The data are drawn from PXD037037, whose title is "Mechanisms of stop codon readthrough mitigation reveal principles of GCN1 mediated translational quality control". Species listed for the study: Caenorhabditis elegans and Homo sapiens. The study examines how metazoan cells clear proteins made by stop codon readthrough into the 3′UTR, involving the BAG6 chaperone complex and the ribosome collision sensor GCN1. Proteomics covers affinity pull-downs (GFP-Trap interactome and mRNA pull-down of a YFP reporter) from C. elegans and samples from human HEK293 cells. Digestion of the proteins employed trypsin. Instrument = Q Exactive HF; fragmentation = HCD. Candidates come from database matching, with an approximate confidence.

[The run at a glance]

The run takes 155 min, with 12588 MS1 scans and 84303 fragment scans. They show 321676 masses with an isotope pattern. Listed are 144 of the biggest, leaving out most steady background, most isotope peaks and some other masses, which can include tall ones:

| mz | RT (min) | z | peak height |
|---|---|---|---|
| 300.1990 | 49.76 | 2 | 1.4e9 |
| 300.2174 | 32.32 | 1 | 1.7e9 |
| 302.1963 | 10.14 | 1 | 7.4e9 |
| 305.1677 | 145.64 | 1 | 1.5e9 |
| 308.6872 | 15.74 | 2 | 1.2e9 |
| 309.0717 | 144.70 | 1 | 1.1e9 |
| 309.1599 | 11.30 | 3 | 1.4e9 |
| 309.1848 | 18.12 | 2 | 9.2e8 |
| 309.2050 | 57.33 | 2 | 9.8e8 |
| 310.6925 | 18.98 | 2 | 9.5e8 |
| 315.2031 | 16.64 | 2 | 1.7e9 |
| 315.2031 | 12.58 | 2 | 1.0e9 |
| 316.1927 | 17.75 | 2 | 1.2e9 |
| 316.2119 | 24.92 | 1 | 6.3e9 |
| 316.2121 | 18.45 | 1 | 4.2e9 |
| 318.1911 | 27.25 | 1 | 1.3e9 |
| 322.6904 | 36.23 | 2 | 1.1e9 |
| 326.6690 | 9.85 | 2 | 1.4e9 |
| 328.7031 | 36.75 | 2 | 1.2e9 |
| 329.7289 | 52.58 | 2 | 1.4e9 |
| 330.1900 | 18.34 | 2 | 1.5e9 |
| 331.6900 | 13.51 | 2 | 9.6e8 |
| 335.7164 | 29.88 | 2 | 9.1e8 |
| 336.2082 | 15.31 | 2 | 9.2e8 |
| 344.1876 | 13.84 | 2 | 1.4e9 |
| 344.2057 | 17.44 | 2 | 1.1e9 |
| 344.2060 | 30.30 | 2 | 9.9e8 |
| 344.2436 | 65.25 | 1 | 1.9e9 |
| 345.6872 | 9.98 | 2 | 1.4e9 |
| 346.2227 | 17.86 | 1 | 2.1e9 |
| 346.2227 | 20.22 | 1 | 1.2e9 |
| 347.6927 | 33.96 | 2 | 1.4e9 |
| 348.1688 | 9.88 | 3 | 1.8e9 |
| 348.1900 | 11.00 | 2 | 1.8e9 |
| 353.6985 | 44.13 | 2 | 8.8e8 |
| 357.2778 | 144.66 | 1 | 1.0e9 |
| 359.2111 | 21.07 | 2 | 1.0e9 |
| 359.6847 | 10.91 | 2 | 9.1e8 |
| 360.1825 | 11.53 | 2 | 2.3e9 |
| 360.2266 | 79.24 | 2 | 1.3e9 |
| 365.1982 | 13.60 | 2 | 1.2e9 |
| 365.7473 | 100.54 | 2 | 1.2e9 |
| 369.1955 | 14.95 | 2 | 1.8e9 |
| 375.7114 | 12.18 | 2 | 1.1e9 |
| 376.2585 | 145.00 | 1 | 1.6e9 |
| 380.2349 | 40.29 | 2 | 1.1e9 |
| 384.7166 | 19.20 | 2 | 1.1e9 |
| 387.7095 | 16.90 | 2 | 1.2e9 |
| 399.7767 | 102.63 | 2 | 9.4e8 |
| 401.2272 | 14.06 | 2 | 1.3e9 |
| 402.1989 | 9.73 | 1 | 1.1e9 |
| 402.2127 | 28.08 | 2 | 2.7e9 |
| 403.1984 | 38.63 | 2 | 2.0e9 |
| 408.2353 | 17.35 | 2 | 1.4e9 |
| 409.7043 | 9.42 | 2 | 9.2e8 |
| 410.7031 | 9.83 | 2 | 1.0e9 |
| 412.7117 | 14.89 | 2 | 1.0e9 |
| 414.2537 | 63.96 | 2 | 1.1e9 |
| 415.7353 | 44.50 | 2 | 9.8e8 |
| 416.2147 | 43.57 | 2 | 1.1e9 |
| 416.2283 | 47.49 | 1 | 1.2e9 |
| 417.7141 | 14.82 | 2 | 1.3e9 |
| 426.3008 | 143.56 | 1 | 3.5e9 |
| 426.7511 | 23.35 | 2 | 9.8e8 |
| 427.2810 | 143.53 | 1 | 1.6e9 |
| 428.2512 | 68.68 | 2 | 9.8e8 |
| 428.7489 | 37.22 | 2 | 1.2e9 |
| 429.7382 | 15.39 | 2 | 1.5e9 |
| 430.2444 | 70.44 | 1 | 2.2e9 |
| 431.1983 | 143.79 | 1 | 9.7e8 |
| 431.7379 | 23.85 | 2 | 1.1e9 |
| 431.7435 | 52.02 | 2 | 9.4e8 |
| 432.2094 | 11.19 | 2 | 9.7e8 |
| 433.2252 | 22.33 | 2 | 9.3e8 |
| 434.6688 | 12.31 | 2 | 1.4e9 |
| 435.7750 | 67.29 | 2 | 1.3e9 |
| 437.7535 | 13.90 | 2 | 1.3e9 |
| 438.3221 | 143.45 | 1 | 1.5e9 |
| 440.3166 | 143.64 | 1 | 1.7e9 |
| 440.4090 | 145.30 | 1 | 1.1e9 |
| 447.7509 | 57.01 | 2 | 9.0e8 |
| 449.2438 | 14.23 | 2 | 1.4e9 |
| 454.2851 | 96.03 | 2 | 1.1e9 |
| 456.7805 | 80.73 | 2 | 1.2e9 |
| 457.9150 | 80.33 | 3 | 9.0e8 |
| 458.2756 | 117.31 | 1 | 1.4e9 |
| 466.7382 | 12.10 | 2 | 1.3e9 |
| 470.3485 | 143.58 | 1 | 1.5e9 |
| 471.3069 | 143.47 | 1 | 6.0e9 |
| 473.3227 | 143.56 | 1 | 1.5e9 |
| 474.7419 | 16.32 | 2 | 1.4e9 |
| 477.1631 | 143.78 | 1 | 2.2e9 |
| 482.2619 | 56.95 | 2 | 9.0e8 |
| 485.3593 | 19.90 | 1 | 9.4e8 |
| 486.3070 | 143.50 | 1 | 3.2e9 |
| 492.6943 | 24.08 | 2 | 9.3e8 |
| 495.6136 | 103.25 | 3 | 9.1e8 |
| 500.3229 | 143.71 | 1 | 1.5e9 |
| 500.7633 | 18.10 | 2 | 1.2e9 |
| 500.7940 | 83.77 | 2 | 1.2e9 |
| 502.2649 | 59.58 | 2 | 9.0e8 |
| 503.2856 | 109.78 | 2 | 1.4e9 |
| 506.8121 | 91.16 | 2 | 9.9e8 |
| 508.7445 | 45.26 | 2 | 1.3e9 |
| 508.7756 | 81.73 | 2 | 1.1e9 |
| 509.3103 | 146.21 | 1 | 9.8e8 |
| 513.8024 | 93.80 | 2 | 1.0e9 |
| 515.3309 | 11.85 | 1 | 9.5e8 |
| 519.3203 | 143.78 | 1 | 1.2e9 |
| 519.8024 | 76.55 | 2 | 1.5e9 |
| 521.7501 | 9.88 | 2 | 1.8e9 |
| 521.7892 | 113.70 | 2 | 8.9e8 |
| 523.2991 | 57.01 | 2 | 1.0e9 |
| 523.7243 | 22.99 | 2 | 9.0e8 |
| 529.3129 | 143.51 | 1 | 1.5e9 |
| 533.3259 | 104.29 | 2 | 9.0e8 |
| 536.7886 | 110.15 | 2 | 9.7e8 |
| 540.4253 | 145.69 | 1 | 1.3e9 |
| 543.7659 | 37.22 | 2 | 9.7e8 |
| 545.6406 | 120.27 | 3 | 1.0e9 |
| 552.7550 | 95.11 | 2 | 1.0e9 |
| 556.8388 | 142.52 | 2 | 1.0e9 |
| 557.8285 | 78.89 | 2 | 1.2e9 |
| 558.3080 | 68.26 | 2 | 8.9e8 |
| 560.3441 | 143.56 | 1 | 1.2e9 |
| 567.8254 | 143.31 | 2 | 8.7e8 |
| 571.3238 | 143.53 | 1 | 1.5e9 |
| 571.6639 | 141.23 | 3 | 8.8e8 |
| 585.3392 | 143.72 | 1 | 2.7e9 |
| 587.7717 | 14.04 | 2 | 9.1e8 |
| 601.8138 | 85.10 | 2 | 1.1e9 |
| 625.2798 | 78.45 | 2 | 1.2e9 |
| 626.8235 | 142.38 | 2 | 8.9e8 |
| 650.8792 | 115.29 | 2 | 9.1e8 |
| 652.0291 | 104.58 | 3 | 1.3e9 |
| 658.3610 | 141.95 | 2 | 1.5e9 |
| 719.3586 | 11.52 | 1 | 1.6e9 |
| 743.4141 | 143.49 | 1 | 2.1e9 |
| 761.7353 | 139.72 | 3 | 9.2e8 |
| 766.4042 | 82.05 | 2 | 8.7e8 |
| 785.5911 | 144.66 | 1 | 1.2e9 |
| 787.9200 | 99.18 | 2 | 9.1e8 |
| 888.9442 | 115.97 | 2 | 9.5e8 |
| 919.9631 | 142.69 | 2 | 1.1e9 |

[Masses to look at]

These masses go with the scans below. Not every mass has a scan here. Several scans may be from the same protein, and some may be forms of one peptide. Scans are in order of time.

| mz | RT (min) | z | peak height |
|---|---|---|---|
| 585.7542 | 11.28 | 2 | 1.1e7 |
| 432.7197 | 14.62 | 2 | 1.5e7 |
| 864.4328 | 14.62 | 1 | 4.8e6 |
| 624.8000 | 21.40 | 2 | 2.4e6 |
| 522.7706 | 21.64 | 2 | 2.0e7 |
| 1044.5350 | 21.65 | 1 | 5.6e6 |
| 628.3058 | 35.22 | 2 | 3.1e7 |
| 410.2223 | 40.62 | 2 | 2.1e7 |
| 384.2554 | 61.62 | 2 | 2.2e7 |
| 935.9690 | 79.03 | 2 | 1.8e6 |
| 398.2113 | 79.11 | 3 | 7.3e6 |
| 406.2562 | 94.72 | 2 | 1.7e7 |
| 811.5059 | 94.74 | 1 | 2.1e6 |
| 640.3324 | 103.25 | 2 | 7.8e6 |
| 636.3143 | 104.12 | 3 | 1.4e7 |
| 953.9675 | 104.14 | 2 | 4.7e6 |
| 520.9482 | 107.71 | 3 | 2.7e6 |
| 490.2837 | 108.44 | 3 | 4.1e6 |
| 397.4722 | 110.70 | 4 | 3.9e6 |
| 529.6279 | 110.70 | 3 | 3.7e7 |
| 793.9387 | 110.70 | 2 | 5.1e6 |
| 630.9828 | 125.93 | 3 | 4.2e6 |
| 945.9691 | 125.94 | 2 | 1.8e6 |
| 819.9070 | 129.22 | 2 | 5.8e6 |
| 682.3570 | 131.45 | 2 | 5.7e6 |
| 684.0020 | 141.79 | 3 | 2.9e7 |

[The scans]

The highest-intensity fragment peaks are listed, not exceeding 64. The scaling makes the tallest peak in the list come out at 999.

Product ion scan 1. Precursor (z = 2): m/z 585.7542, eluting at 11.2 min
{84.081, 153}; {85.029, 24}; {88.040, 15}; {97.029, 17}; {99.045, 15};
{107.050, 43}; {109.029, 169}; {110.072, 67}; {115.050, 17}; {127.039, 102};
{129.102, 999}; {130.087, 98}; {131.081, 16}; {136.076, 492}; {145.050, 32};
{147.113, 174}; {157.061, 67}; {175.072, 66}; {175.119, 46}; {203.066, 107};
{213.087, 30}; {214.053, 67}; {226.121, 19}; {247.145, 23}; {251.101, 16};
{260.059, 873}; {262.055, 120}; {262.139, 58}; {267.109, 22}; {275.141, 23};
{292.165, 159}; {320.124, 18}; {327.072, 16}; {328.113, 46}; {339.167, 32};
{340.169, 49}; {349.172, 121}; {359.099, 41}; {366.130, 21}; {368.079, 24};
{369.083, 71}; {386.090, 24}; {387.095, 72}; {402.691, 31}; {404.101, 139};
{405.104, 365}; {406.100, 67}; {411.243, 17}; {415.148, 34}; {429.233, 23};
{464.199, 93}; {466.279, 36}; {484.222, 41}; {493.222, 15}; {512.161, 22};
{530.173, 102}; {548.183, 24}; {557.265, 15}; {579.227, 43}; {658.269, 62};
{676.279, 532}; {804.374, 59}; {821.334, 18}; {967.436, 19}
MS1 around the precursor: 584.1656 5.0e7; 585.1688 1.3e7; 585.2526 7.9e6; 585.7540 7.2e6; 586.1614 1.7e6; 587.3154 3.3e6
Fragment assignments: 84.081 = K-NH3 immonium | 88.040 = D immonium | 129.102 = y1-H2O | 130.087 = y1-NH3 | 136.076 = Y immonium | 147.113 = y1 | 175.072 = a2 | 203.066 = b2 | 262.139 = y2 | 328.113 = int(PDD) | 349.172 = y3 | 366.130 = b3 | 402.691 = y7++ | 415.148 = int(PDDS) | 464.199 = y4 | 484.222 = y8++ | 530.173 = int(PDDSD) | 579.227 = y5 | 658.269 = y6-H2O | 676.279 = y6 | 804.374 = y7 | 821.334 = b7 | 967.436 = y8
First choice: SDYKPDDSDK picked at isotope +1, near certain

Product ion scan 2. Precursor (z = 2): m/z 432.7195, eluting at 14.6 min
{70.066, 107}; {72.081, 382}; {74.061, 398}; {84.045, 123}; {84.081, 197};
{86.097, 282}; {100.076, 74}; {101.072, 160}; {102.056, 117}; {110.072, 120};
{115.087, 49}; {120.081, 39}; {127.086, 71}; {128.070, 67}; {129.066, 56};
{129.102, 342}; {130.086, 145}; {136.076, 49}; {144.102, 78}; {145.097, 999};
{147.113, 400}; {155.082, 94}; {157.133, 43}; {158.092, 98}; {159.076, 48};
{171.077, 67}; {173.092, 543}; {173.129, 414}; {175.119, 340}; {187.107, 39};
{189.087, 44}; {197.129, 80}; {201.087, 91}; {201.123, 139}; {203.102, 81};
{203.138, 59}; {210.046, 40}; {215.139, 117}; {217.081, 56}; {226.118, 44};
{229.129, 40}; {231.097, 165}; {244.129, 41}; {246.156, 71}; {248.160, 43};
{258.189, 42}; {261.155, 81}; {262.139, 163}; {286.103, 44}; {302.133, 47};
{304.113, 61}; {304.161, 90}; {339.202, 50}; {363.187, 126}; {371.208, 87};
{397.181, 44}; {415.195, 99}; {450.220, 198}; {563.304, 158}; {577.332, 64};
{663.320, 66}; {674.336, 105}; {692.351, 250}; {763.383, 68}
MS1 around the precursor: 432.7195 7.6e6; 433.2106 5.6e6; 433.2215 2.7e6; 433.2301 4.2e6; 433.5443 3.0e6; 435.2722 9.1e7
Fragment assignments: 74.061 = a1 | 84.045 = E-H2O immonium | 84.081 = K-NH3 immonium | 86.097 = L/I immonium | 102.056 = E immonium | 129.102 = y1-H2O | 130.086 = y1-NH3 | 145.097 = a2 | 147.113 = y1 | 155.082 = b2-H2O | 171.077 = int(ST-H2O) | 173.092 = b2 | 173.129 = int(LS-CO) | 189.087 = int(ST) | 201.087 = int(AE) | 201.123 = int(LS) | 217.081 = int(TD) | 244.129 = y2-H2O | 262.139 = y2 | 286.103 = int(STD-H2O) | 302.133 = b3 | 304.113 = int(STD) | 363.187 = y3 | 450.220 = y4 | 563.304 = y5 | 674.336 = y6-H2O | 692.351 = y6 | 763.383 = y7
First choice: TAELSTDK, near certain

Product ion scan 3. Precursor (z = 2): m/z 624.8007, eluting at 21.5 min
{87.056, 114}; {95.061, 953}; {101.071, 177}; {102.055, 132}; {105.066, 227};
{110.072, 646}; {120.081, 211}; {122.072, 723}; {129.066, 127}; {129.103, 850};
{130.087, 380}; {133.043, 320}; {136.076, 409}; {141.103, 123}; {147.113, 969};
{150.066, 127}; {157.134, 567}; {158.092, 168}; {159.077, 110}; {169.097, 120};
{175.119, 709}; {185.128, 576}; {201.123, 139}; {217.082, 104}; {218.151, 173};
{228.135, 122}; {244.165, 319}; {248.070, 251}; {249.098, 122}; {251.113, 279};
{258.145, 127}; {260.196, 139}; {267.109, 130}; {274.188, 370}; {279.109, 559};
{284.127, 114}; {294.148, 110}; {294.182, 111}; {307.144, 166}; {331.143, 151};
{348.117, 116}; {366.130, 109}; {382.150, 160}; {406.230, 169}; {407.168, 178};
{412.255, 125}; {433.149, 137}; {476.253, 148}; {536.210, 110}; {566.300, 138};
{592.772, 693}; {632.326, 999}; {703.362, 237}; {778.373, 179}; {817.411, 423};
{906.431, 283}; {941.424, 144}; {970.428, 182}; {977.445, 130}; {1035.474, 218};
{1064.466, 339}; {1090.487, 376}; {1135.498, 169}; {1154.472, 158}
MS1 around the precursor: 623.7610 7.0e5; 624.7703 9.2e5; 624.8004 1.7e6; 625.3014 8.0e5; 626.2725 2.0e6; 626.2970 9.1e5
Fragment assignments: 87.056 = N immonium | 102.055 = E immonium | 129.103 = y1-H2O | 130.087 = y1-NH3 | 133.043 = C(cam) immonium | 147.113 = y1 | 157.134 = a2 | 185.128 = b2 | 201.123 = y2-NH3 | 218.151 = y2 | 244.165 = a3 | 406.230 = y4 | 433.149 = int(ASC(cam)N) | 632.326 = y6 | 703.362 = y7 | 817.411 = y8 | 977.445 = y9 | 1064.466 = y10 | 1135.498 = y11
First choice: IASC(cam)NAPESTAK, near certain

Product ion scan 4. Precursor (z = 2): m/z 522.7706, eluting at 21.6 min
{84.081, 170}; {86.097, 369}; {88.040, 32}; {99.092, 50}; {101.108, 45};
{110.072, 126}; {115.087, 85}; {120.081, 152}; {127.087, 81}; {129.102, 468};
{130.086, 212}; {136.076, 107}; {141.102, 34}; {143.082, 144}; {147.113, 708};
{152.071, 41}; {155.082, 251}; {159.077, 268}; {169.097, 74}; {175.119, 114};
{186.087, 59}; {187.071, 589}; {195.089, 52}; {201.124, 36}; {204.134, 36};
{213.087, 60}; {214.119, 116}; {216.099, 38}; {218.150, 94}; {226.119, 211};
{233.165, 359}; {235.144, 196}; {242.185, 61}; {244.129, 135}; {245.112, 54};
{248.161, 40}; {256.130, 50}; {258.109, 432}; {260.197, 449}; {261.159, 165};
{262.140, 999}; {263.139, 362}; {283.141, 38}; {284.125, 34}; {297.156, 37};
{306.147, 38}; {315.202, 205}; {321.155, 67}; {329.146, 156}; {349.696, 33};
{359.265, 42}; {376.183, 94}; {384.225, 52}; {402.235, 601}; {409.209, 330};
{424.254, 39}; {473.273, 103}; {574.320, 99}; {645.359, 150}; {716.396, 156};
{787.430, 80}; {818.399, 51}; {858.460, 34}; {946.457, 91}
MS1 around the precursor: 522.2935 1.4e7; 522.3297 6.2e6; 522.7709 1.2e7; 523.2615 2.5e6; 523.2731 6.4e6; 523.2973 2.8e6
Fragment assignments: 84.081 = K-NH3 immonium | 88.040 = a1 | 101.108 = K immonium | 129.102 = y1-H2O | 130.086 = y1-NH3 | 147.113 = y1 | 159.077 = a2 | 187.071 = b2 | 214.119 = int(AAA) | 226.119 = int(APG) | 244.129 = int(AAT) | 248.161 = y2 | 256.130 = int(PGT) | 258.109 = b3 | 329.146 = b4 | 349.696 = y8-H2O++ | 384.225 = y4-H2O | 402.235 = y4 | 473.273 = y5 | 574.320 = y6 | 645.359 = y7 | 716.396 = y8 | 787.430 = y9 | 858.460 = y10
First choice: DAAAAATAPGTK, near certain

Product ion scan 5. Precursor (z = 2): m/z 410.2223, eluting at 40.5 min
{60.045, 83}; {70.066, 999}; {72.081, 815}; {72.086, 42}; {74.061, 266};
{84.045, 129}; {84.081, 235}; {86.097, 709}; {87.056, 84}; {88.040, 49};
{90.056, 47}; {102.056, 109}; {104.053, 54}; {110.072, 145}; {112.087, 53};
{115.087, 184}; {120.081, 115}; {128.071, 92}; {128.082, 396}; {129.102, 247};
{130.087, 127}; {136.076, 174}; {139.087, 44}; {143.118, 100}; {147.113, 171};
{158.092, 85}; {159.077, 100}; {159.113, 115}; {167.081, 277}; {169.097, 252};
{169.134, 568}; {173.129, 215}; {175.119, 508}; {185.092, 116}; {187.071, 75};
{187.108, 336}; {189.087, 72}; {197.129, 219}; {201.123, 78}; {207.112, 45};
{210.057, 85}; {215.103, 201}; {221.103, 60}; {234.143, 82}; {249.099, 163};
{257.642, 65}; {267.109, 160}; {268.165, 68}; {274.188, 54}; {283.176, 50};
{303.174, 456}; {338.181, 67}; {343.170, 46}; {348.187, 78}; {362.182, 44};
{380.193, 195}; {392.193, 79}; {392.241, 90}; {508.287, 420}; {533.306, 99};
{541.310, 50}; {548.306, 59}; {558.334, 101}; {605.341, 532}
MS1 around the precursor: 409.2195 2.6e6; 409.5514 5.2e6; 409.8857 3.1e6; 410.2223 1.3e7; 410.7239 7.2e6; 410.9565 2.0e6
Fragment assignments: 70.066 = P immonium | 72.081 = V immonium | 88.040 = D immonium | 112.087 = R-NH3 immonium | 136.076 = Y immonium | 158.092 = y1-NH3 | 175.119 = y1 | 187.108 = a2 | 215.103 = b2 | 268.165 = int(PVA) | 303.174 = y5++ | 338.181 = y2 | 392.193 = y3-NH3 | 508.287 = y4 | 605.341 = y5
First choice: VDPVAYR, very likely

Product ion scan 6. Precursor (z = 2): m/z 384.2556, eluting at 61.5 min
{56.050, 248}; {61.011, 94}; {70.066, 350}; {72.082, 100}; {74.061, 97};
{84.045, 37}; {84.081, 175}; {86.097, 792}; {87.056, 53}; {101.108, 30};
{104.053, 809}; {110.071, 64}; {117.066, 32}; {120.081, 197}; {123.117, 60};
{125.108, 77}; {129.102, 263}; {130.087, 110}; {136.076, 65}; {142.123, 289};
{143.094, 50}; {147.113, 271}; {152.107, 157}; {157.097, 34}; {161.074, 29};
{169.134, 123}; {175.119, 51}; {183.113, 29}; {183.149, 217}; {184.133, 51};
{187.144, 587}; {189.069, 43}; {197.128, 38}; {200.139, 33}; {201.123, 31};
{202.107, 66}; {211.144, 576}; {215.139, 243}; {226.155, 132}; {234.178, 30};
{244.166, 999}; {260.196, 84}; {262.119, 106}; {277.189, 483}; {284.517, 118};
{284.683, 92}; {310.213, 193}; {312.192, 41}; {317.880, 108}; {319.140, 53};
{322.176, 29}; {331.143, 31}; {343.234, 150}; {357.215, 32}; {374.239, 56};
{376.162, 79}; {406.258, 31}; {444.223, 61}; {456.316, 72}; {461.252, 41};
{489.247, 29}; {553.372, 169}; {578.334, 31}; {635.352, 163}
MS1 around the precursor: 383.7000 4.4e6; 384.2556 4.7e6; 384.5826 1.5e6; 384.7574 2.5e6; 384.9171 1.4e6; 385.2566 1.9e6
Fragment assignments: 70.066 = P immonium | 72.082 = V immonium | 74.061 = T immonium | 84.081 = K-NH3 immonium | 86.097 = L/I immonium | 101.108 = K immonium | 129.102 = y1-H2O | 130.087 = y1-NH3 | 147.113 = y1 | 183.149 = int(PL-CO) | 187.144 = a2 | 197.128 = b2-H2O | 211.144 = int(PL) | 215.139 = b2 | 226.155 = y2-H2O | 244.166 = y2 | 277.189 = y5++ | 310.213 = int(PLV) | 312.192 = b3 | 343.234 = y3 | 456.316 = y4 | 553.372 = y5
First choice: LTPLVPK, very likely

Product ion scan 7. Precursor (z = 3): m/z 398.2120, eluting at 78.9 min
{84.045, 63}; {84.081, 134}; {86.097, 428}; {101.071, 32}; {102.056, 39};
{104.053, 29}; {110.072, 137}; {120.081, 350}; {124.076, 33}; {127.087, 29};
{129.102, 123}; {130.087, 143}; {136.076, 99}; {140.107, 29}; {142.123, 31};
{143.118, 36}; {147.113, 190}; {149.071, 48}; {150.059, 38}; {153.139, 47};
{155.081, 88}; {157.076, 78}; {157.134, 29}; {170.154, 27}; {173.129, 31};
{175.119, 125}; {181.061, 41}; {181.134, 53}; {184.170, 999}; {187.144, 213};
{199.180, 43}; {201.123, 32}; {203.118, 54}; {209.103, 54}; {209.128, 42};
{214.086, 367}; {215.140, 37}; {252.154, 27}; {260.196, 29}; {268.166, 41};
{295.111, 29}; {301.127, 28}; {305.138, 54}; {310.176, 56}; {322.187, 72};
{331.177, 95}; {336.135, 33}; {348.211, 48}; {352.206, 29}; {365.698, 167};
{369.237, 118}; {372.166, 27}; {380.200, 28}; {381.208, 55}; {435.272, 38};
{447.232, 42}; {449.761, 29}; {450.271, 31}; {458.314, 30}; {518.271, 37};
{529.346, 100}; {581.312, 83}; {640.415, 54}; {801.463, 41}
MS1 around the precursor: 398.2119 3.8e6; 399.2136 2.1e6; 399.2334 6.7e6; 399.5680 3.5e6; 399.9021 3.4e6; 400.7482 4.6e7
Fragment assignments: 84.081 = K-NH3 immonium | 86.097 = L/I immonium | 104.053 = M immonium | 110.072 = H immonium | 120.081 = F immonium | 129.102 = y1-H2O | 130.087 = y1-NH3 | 136.076 = Y immonium | 147.113 = y1 | 268.166 = int(PGL) | 295.111 = b2 | 310.176 = y2 | 322.187 = int(LAH) | 372.166 = int(AHY) | 435.272 = int(LLAH) | 447.232 = y3 | 449.761 = y8++ | 518.271 = y4 | 801.463 = y7
First choice: FM(ox)PGLLAHYK, near certain

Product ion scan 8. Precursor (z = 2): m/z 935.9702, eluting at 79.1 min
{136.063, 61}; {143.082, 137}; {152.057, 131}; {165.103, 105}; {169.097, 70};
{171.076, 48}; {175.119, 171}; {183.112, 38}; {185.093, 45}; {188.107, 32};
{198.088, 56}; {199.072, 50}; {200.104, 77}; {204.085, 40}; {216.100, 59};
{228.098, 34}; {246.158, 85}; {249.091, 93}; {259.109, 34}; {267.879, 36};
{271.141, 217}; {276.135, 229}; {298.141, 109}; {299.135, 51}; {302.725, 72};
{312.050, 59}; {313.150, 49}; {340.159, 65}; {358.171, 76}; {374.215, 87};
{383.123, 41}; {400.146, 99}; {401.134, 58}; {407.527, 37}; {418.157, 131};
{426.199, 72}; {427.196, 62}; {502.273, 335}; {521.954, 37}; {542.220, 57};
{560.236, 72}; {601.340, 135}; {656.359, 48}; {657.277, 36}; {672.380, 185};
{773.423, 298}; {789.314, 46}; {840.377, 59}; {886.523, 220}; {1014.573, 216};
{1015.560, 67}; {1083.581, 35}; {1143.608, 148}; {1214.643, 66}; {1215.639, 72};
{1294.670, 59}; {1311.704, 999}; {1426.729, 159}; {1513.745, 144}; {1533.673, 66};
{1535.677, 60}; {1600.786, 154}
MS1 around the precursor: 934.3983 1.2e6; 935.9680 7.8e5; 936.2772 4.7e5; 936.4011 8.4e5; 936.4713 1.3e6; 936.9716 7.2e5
Fragment assignments: 143.082 = b2 | 169.097 = int(PA) | 175.119 = y1 | 198.088 = int(QS-H2O) | 200.104 = int(AQ) | 216.100 = int(QS) | 246.158 = y2 | 271.141 = b3 | 298.141 = int(PAE) | 340.159 = b4-H2O | 358.171 = b4 | 374.215 = y3 | 418.157 = int(QSSD) | 426.199 = int(PAEQ) | 427.196 = b5-H2O | 502.273 = y4 | 542.220 = b6-H2O | 560.236 = b6 | 601.340 = y5 | 656.359 = y12++ | 657.277 = b7 | 672.380 = y6 | 773.423 = y7 | 886.523 = y8 | 1014.573 = y9 | 1143.608 = y10 | 1214.643 = y11 | 1215.639 = y11 iso1 | 1294.670 = y12-NH3 | 1311.704 = y12 | 1426.729 = y13 | 1513.745 = y14 | 1600.786 = y15
First choice: AAQSSDPAEQLTAVQQAR, near certain

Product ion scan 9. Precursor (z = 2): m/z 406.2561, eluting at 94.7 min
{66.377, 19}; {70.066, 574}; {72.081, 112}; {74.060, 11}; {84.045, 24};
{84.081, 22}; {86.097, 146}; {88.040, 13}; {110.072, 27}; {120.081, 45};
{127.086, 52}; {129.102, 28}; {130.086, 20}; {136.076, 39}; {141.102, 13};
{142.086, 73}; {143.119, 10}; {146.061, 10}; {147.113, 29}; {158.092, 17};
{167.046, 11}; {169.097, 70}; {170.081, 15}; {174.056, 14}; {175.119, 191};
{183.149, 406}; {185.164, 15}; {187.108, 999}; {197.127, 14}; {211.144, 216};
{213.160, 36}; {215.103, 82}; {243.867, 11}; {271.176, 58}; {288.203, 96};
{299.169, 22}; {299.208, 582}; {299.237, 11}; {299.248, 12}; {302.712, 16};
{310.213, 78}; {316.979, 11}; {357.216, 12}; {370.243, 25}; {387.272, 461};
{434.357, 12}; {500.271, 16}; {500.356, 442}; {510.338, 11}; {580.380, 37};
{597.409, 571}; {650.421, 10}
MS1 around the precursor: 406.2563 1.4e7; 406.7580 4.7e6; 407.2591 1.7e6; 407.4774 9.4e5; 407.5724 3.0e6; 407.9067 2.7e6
Fragment assignments: 70.066 = P immonium | 72.081 = V immonium | 86.097 = L/I immonium | 88.040 = a1 | 158.092 = y1-NH3 | 175.119 = y1 | 183.149 = int(PL-CO) | 185.164 = int(LV-CO) | 187.108 = a2 | 197.127 = int(VP) | 211.144 = int(PL) | 213.160 = int(LV) | 215.103 = b2 | 271.176 = y2-NH3 | 288.203 = y2 | 299.208 = y5++ | 310.213 = int(VPL) | 370.243 = y3-NH3 | 387.272 = y3 | 500.356 = y4 | 580.380 = y5-NH3 | 597.409 = y5
First choice: DVPLVLR, very likely

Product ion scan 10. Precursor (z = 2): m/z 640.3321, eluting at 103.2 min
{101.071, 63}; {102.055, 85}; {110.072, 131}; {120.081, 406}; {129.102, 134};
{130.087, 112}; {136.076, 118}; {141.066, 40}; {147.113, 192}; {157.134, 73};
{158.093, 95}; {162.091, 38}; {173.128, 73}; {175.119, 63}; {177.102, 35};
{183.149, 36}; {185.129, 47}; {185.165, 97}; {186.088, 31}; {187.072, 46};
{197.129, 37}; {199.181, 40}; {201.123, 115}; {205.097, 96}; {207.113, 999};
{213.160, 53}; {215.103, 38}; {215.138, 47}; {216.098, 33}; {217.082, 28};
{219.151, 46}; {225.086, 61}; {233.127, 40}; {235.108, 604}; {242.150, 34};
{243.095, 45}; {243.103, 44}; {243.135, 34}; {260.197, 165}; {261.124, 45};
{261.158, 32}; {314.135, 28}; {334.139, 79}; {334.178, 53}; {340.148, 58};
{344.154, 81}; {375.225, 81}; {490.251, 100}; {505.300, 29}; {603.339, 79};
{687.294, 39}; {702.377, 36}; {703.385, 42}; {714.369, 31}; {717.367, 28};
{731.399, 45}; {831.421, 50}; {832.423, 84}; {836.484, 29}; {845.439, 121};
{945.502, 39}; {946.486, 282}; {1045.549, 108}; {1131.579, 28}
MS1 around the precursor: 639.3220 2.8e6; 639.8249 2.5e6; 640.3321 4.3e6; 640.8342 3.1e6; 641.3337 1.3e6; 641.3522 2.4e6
Fragment assignments: 101.071 = Q immonium | 120.081 = F immonium | 129.102 = y1-H2O | 130.087 = y1-NH3 | 147.113 = y1 | 173.128 = int(VT-CO) | 201.123 = int(VT) | 207.113 = a2 | 216.098 = int(TN) | 235.108 = b2 | 242.150 = int(QL) | 260.197 = y2 | 334.178 = b3 | 375.225 = y3 | 490.251 = y4 | 603.339 = y5 | 714.369 = y6-NH3 | 731.399 = y6 | 845.439 = y7 | 946.486 = y8 | 1045.549 = y9
First choice: SFVTNQLDDLK, near certain

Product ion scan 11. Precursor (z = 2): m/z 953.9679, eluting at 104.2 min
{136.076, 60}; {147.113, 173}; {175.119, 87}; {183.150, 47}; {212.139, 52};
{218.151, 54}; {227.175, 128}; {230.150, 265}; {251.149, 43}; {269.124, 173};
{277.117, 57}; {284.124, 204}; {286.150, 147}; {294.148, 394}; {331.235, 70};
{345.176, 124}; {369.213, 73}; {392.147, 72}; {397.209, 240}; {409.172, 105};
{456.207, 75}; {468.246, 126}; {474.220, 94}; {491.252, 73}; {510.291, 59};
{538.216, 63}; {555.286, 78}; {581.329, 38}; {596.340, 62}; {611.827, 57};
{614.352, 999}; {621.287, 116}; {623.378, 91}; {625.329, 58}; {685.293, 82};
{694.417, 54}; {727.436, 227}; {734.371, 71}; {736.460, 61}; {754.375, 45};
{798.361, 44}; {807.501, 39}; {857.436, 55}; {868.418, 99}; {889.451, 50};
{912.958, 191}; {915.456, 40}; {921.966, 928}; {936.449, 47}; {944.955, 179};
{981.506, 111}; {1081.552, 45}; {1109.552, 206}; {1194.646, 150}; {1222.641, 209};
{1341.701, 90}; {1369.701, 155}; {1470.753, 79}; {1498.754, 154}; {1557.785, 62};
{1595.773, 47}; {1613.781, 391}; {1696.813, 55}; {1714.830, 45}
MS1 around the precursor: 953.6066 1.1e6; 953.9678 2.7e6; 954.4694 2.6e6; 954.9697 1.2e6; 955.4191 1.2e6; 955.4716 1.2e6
Fragment assignments: 147.113 = y1 | 230.150 = y2-CH4SO | 269.124 = b2-NH3 | 277.117 = y2-NH3 | 286.150 = b2 | 294.148 = y2 | 345.176 = y3-CH4SO | 392.147 = y3-NH3 | 409.172 = y3 | 474.220 = y4-CH4SO | 491.252 = b8++ | 538.216 = y4 | 555.286 = b9++ | 611.827 = b10++ | 621.287 = y5-CH4SO | 625.329 = b5 | 685.293 = y5 | 734.371 = y6-CH4SO | 754.375 = b6 | 798.361 = y6 | 868.418 = b7 | 889.451 = y14++ | 921.966 = precursor-CH4SO++ | 944.955 = precursor-H2O++ | 981.506 = b8 | 1109.552 = b9 | 1194.646 = a10 | 1222.641 = b10 | 1369.701 = b11 | 1470.753 = a12 | 1498.754 = b12 | 1557.785 = y13-CH4SO | 1595.773 = b13-H2O | 1613.781 = b13 | 1696.813 = b14-CH4SO
First choice: ERPIEENIQLFEDM(ox)K, near certain

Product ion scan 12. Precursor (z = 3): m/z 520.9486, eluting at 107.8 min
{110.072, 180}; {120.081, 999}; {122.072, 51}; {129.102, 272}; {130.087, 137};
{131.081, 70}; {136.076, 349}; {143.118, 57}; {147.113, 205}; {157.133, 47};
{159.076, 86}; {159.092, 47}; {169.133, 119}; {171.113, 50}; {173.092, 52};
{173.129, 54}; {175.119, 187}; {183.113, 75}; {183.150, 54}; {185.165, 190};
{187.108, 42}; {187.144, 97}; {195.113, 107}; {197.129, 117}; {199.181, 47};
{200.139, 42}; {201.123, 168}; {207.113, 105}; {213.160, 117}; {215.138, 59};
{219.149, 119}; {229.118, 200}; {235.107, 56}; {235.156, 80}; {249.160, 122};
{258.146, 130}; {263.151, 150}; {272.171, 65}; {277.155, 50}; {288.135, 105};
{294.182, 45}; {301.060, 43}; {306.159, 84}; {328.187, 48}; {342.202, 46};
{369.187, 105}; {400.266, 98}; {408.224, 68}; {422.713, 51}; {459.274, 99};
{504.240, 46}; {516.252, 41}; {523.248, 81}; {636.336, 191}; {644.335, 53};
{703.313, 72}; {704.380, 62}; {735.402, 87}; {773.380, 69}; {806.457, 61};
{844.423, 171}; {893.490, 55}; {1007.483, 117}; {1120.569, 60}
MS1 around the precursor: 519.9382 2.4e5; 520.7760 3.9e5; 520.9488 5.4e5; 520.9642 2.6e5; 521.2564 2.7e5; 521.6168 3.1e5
Fragment assignments: 136.076 = Y immonium | 175.119 = y1 | 201.123 = a2 | 229.118 = b2 | 258.146 = y4++ | 272.171 = y2 | 328.187 = int(DLV) | 342.202 = b3 | 400.266 = y3 | 422.713 = y7++ | 504.240 = y8++ | 636.336 = b11-H2O++ | 644.335 = y5 | 773.380 = y6 | 844.423 = y7 | 1007.483 = y8 | 1120.569 = y9
First choice: LDLVLYAEEDKPR, near certain

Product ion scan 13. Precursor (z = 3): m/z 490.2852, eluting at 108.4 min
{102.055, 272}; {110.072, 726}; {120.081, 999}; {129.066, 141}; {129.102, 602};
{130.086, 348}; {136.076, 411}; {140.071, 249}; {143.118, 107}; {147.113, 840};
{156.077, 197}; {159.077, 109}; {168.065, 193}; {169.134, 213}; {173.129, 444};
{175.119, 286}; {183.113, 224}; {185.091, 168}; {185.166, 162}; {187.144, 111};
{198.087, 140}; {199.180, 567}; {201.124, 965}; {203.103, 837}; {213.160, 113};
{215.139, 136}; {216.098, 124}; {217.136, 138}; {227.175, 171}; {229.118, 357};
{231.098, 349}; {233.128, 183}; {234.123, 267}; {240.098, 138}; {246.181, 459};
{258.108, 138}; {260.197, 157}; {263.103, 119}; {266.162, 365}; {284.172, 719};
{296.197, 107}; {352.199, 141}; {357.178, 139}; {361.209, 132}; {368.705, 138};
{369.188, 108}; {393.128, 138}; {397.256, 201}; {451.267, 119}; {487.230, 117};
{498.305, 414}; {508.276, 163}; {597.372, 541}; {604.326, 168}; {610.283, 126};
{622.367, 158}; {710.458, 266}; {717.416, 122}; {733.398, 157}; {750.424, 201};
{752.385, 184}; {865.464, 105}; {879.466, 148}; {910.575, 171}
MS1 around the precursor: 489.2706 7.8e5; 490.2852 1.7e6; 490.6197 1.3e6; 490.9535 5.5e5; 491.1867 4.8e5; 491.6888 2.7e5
Fragment assignments: 102.055 = E immonium | 110.072 = H immonium | 129.102 = y1-H2O | 130.086 = y1-NH3 | 147.113 = y1 | 203.103 = a2 | 231.098 = b2 | 266.162 = y2-H2O | 284.172 = y2 | 352.199 = int(TLH) | 397.256 = y3 | 451.267 = int(VTLH) | 498.305 = y4 | 597.372 = y5 | 710.458 = y6 | 910.575 = y8
First choice: TEQSLSLIVTLHK, near certain

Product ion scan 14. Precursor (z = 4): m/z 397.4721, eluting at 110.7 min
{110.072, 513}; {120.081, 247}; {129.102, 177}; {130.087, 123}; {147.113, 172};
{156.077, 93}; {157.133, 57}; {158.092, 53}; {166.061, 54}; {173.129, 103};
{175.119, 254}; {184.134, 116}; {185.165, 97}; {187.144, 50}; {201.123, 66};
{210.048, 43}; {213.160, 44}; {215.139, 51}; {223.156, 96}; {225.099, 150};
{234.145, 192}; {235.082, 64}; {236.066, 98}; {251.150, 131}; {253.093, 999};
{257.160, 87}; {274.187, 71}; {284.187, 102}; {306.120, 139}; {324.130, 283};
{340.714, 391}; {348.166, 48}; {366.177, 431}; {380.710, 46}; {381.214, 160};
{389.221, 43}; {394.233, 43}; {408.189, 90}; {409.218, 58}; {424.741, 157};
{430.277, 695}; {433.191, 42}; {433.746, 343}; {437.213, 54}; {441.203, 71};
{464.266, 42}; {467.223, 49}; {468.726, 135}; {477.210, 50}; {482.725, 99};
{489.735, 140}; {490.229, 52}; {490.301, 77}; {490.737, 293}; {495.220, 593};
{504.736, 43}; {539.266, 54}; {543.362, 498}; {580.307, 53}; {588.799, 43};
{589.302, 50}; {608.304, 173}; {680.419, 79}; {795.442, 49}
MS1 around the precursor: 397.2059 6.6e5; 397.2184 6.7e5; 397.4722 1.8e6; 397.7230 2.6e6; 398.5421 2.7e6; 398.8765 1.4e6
Fragment assignments: 110.072 = H immonium | 158.092 = y1-NH3 | 175.119 = y1 | 223.156 = int(HI-CO) | 225.099 = a2 | 235.082 = b2-H2O | 251.150 = int(HI) | 253.093 = b2 | 257.160 = y2-NH3 | 274.187 = y2 | 324.130 = int(ADH) | 340.714 = y6++ | 348.166 = b3-H2O | 366.177 = b3 | 389.221 = y7-H2O++ | 424.741 = y8-H2O++ | 430.277 = y4 | 433.746 = y8++ | 437.213 = int(LADH) | 467.223 = a4 | 477.210 = b4-H2O | 495.220 = b4 | 543.362 = y5 | 580.307 = a5 | 608.304 = b5 | 680.419 = y6 | 795.442 = y7
First choice: DHIELLADHLGVVR, near certain

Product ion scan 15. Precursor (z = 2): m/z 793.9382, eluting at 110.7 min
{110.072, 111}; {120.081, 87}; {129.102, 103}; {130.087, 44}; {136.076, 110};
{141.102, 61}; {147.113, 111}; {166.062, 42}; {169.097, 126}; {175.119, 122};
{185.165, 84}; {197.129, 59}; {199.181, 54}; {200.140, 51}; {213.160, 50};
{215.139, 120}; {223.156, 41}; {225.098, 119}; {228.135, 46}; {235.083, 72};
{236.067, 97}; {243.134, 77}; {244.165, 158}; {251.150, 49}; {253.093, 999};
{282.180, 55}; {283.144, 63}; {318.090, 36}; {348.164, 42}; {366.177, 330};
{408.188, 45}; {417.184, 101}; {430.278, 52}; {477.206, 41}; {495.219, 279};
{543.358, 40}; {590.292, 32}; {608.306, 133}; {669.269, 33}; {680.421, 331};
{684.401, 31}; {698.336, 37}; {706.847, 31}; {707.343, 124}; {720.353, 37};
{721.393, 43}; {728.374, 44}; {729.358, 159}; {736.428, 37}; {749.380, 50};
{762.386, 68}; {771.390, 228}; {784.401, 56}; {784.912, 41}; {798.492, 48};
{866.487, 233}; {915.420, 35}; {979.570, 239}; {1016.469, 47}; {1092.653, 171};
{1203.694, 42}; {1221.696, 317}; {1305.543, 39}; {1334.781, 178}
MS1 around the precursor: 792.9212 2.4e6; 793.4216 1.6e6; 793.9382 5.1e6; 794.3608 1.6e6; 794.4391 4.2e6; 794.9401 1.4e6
Same neutral mass as scan 14, in a different charge state and at about the same time. Recurring here: that scan's b2, b3, b4, b5, y1, y4, y5 and y6.
Fragment assignments: 110.072 = H immonium | 175.119 = y1 | 215.139 = int(IE-CO) | 223.156 = int(HI-CO) | 225.098 = a2 | 235.083 = b2-H2O | 243.134 = int(IE) | 251.150 = int(HI) | 253.093 = b2 | 348.164 = b3-H2O | 366.177 = b3 | 430.278 = y4 | 477.206 = b4-H2O | 495.219 = b4 | 543.358 = y5 | 590.292 = b5-H2O | 608.306 = b5 | 680.421 = y6 | 721.393 = b6 | 736.428 = y13++ | 866.487 = y8 | 979.570 = y9 | 1092.653 = y10 | 1203.694 = y11-H2O | 1221.696 = y11 | 1334.781 = y12
First choice: DHIELLADHLGVVR, near certain

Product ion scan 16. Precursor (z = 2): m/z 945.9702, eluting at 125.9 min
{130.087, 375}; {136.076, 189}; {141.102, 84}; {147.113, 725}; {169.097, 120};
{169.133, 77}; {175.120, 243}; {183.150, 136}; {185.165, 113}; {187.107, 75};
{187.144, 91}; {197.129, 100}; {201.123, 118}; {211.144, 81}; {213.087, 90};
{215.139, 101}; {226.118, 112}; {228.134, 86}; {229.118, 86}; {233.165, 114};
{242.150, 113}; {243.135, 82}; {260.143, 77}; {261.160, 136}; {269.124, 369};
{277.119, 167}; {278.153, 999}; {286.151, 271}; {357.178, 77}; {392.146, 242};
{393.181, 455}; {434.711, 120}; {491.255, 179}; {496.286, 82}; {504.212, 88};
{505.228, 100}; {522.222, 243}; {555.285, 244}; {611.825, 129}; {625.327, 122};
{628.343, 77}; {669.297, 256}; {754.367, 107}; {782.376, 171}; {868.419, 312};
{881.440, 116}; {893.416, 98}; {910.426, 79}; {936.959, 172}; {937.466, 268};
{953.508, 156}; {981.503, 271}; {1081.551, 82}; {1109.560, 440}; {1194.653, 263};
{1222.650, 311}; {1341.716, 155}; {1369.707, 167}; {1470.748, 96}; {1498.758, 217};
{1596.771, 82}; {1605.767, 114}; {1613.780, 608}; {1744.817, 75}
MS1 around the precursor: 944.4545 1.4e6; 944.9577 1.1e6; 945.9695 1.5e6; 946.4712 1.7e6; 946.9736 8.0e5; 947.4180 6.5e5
Compared with scan 11, this peptide measures about 16.00 Da lighter. The peaks in common include scan 11's b9, b9++, b10, b10++, b11, b12, b13 and y1. Shifted by that mass: that scan's y2 to 278.153, y3 to 393.181, y4 to 522.222, y5 to 669.297, y6 to 782.376.
Fragment assignments: 130.087 = y1-NH3 | 147.113 = y1 | 183.150 = int(PI-CO) | 211.144 = int(PI) | 215.139 = int(IE-CO) | 228.134 = int(NI) | 233.165 = int(LF-CO) | 242.150 = int(IQ) | 243.135 = int(IE) | 260.143 = y2-H2O | 261.160 = int(LF) | 269.124 = b2-NH3 | 277.119 = int(FE) | 278.153 = y2 | 286.151 = b2 | 357.178 = int(ENI) | 392.146 = int(FED) | 393.181 = y3 | 434.711 = b7++ | 491.255 = b8++ | 496.286 = b4 | 504.212 = y4-H2O | 505.228 = int(LFED) | 522.222 = y4 | 555.285 = b9++ | 611.825 = b10++ | 625.327 = b5 | 669.297 = y5 | 754.367 = b6 | 782.376 = y6 | 868.419 = b7 | 881.440 = y14++ | 893.416 = y7-NH3 | 910.426 = y7 | 936.959 = precursor-H2O++ | 937.466 = precursor-NH3++ | 953.508 = a8 | 981.503 = b8 | 1109.560 = b9 | 1194.653 = a10 | 1222.650 = b10 | 1341.716 = a11 | 1369.707 = b11 | 1498.758 = b12 | 1596.771 = b13-NH3 | 1605.767 = y13 | 1613.780 = b13 | 1744.817 = b14
First choice: ERPIEENIQLFEDMK, near certain

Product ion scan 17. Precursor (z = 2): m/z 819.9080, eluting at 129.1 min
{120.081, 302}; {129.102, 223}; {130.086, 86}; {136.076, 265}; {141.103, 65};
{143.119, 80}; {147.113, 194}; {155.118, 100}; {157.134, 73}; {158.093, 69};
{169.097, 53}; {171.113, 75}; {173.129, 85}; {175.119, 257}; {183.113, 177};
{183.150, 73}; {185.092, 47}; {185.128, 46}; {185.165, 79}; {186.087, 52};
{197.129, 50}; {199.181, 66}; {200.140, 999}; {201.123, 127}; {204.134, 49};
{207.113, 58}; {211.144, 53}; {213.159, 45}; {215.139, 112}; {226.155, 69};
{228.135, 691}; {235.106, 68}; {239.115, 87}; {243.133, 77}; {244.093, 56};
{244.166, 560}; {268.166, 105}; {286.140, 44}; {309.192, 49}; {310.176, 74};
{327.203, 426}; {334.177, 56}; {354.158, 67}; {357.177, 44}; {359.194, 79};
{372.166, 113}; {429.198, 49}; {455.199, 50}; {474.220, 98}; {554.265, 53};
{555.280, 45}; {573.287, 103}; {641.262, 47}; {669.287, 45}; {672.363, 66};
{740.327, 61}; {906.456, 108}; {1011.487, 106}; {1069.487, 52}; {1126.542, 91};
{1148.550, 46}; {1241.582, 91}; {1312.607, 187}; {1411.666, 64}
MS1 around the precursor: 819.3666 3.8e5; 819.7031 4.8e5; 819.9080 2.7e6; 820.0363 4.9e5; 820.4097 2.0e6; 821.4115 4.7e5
Fragment assignments: 120.081 = F immonium | 129.102 = y1-H2O | 130.086 = y1-NH3 | 136.076 = Y immonium | 143.119 = int(VA-CO) | 147.113 = y1 | 171.113 = int(VA) | 185.165 = int(LV-CO) | 200.140 = a2 | 207.113 = int(SF-CO) | 213.159 = int(LV) | 226.155 = y2-H2O | 228.135 = b2 | 235.106 = int(SF) | 244.093 = int(ADG) | 244.166 = y2 | 286.140 = int(VAD) | 309.192 = b3-H2O | 310.176 = b3-NH3 | 327.203 = b3 | 334.177 = int(SFV) | 359.194 = y3 | 429.198 = int(VVDD) | 474.220 = y4 | 555.280 = y5-H2O | 573.287 = y5 | 672.363 = y6 | 906.456 = y8 | 1126.542 = y10 | 1312.607 = y12 | 1411.666 = y13
First choice: NLVADGYSFVVDDPK, near certain

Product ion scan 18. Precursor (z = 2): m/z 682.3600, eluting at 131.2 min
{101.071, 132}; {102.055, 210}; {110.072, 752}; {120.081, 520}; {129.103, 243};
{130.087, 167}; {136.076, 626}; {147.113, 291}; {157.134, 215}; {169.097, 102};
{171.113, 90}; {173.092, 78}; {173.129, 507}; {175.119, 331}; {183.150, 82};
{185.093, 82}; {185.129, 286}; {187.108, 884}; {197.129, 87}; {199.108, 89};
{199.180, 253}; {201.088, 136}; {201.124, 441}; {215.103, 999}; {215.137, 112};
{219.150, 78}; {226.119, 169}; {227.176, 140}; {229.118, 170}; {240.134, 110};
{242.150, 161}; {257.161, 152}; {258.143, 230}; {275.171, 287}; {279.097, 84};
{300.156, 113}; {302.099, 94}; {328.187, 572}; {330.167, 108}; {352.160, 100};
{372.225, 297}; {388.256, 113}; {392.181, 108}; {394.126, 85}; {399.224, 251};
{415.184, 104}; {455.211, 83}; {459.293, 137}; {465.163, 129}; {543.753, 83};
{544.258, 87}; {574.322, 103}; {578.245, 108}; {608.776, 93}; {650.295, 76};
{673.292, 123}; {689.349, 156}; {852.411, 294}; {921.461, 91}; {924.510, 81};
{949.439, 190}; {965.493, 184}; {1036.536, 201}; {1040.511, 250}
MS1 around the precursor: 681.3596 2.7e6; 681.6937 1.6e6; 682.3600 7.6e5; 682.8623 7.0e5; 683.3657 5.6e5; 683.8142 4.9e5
Fragment assignments: 101.071 = Q immonium | 129.103 = y1-H2O | 130.087 = y1-NH3 | 136.076 = Y immonium | 147.113 = y1 | 157.134 = int(LA-CO) | 185.129 = int(LA) | 187.108 = a2 | 215.103 = b2 | 242.150 = int(IQ) | 257.161 = y2-H2O | 258.143 = y2-NH3 | 275.171 = y2 | 279.097 = int(YD) | 300.156 = int(DAI) | 302.099 = int(DDA) | 328.187 = b3 | 388.256 = y3 | 392.181 = int(LYD) | 394.126 = int(YDD) | 399.224 = b4 | 415.184 = int(DDAI) | 459.293 = y4 | 465.163 = int(YDDA) | 574.322 = y5 | 689.349 = y6 | 852.411 = y7 | 965.493 = y8 | 1036.536 = y9
First choice: DVLALYDDAIQK, near certain

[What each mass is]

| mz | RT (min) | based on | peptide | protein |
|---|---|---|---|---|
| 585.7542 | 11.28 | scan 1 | SDYKPDDSDK picked at isotope +1 | qars-1 |
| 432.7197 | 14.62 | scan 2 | TAELSTDK | Acyltransferase (Q9N4S3) |
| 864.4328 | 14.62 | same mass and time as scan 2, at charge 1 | TAELSTDK | Acyltransferase (Q9N4S3) |
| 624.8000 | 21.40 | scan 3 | IASC(cam)NAPESTAK | vhp-1 |
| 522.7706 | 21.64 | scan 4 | DAAAAATAPGTK | qars-1 |
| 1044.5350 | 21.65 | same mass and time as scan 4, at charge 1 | DAAAAATAPGTK | qars-1 |
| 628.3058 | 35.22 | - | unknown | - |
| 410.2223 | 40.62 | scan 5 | VDPVAYR | qars-1 |
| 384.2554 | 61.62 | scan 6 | LTPLVPK | C11D2.7 |
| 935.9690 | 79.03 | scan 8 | AAQSSDPAEQLTAVQQAR | ima-3 |
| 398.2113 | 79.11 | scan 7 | FM(ox)PGLLAHYK | ima-3 |
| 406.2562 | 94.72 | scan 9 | DVPLVLR | Acyltransferase (Q9N4S3) |
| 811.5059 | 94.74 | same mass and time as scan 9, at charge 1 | DVPLVLR | Acyltransferase (Q9N4S3) |
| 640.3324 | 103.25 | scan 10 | SFVTNQLDDLK | stam-1 |
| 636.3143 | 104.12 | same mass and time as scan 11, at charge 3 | ERPIEENIQLFEDM(ox)K | qars-1 |
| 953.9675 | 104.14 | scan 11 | ERPIEENIQLFEDM(ox)K | qars-1 |
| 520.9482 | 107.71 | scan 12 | LDLVLYAEEDKPR | vhp-1 |
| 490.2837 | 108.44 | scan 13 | TEQSLSLIVTLHK | stam-1 |
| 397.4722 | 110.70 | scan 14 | DHIELLADHLGVVR | C11D2.7 |
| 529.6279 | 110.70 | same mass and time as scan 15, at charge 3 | DHIELLADHLGVVR | C11D2.7 |
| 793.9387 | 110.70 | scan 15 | DHIELLADHLGVVR | C11D2.7 |
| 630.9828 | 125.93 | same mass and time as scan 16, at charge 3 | ERPIEENIQLFEDMK | qars-1 |
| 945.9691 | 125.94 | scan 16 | ERPIEENIQLFEDMK | qars-1 |
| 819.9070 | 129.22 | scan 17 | NLVADGYSFVVDDPK | stam-1 |
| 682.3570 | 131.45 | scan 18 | DVLALYDDAIQK | stam-1 |
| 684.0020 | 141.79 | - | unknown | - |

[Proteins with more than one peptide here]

- Scans 1, 4, 5, 11 and 16: 4 peptides of Probable glutamine--tRNA ligase (qars-1, O62431). These scans cover residues 199-210, 383-397, 419-425 and 625-634 of its 786 residues.
- Scans 2 and 9: 2 peptides of Acyltransferase (CELE_Y53G8B.2, Q9N4S3). These scans cover residues 99-106 and 334-340 of its 340 residues.
- Scans 3 and 12: 2 peptides of Tyrosine-protein phosphatase vhp-1 (vhp-1, Q10038). These scans cover residues 85-97 and 103-114 of its 657 residues.
- Scans 6, 14 and 15: 2 peptides of PUA domain-containing protein (C11D2.7, Q8MXH7). These scans cover residues 57-70 and 124-130 of its 185 residues.
- Scans 7 and 8: 2 peptides of Importin subunit alpha-3 (ima-3, Q19969). These scans cover residues 73-90 and 323-332 of its 514 residues.
- Scans 10, 13, 17 and 18: 4 peptides of Signal transducing adapter molecule 1 (stam-1, O01498). These scans cover residues 125-152, 271-281 and 362-373 of its 457 residues.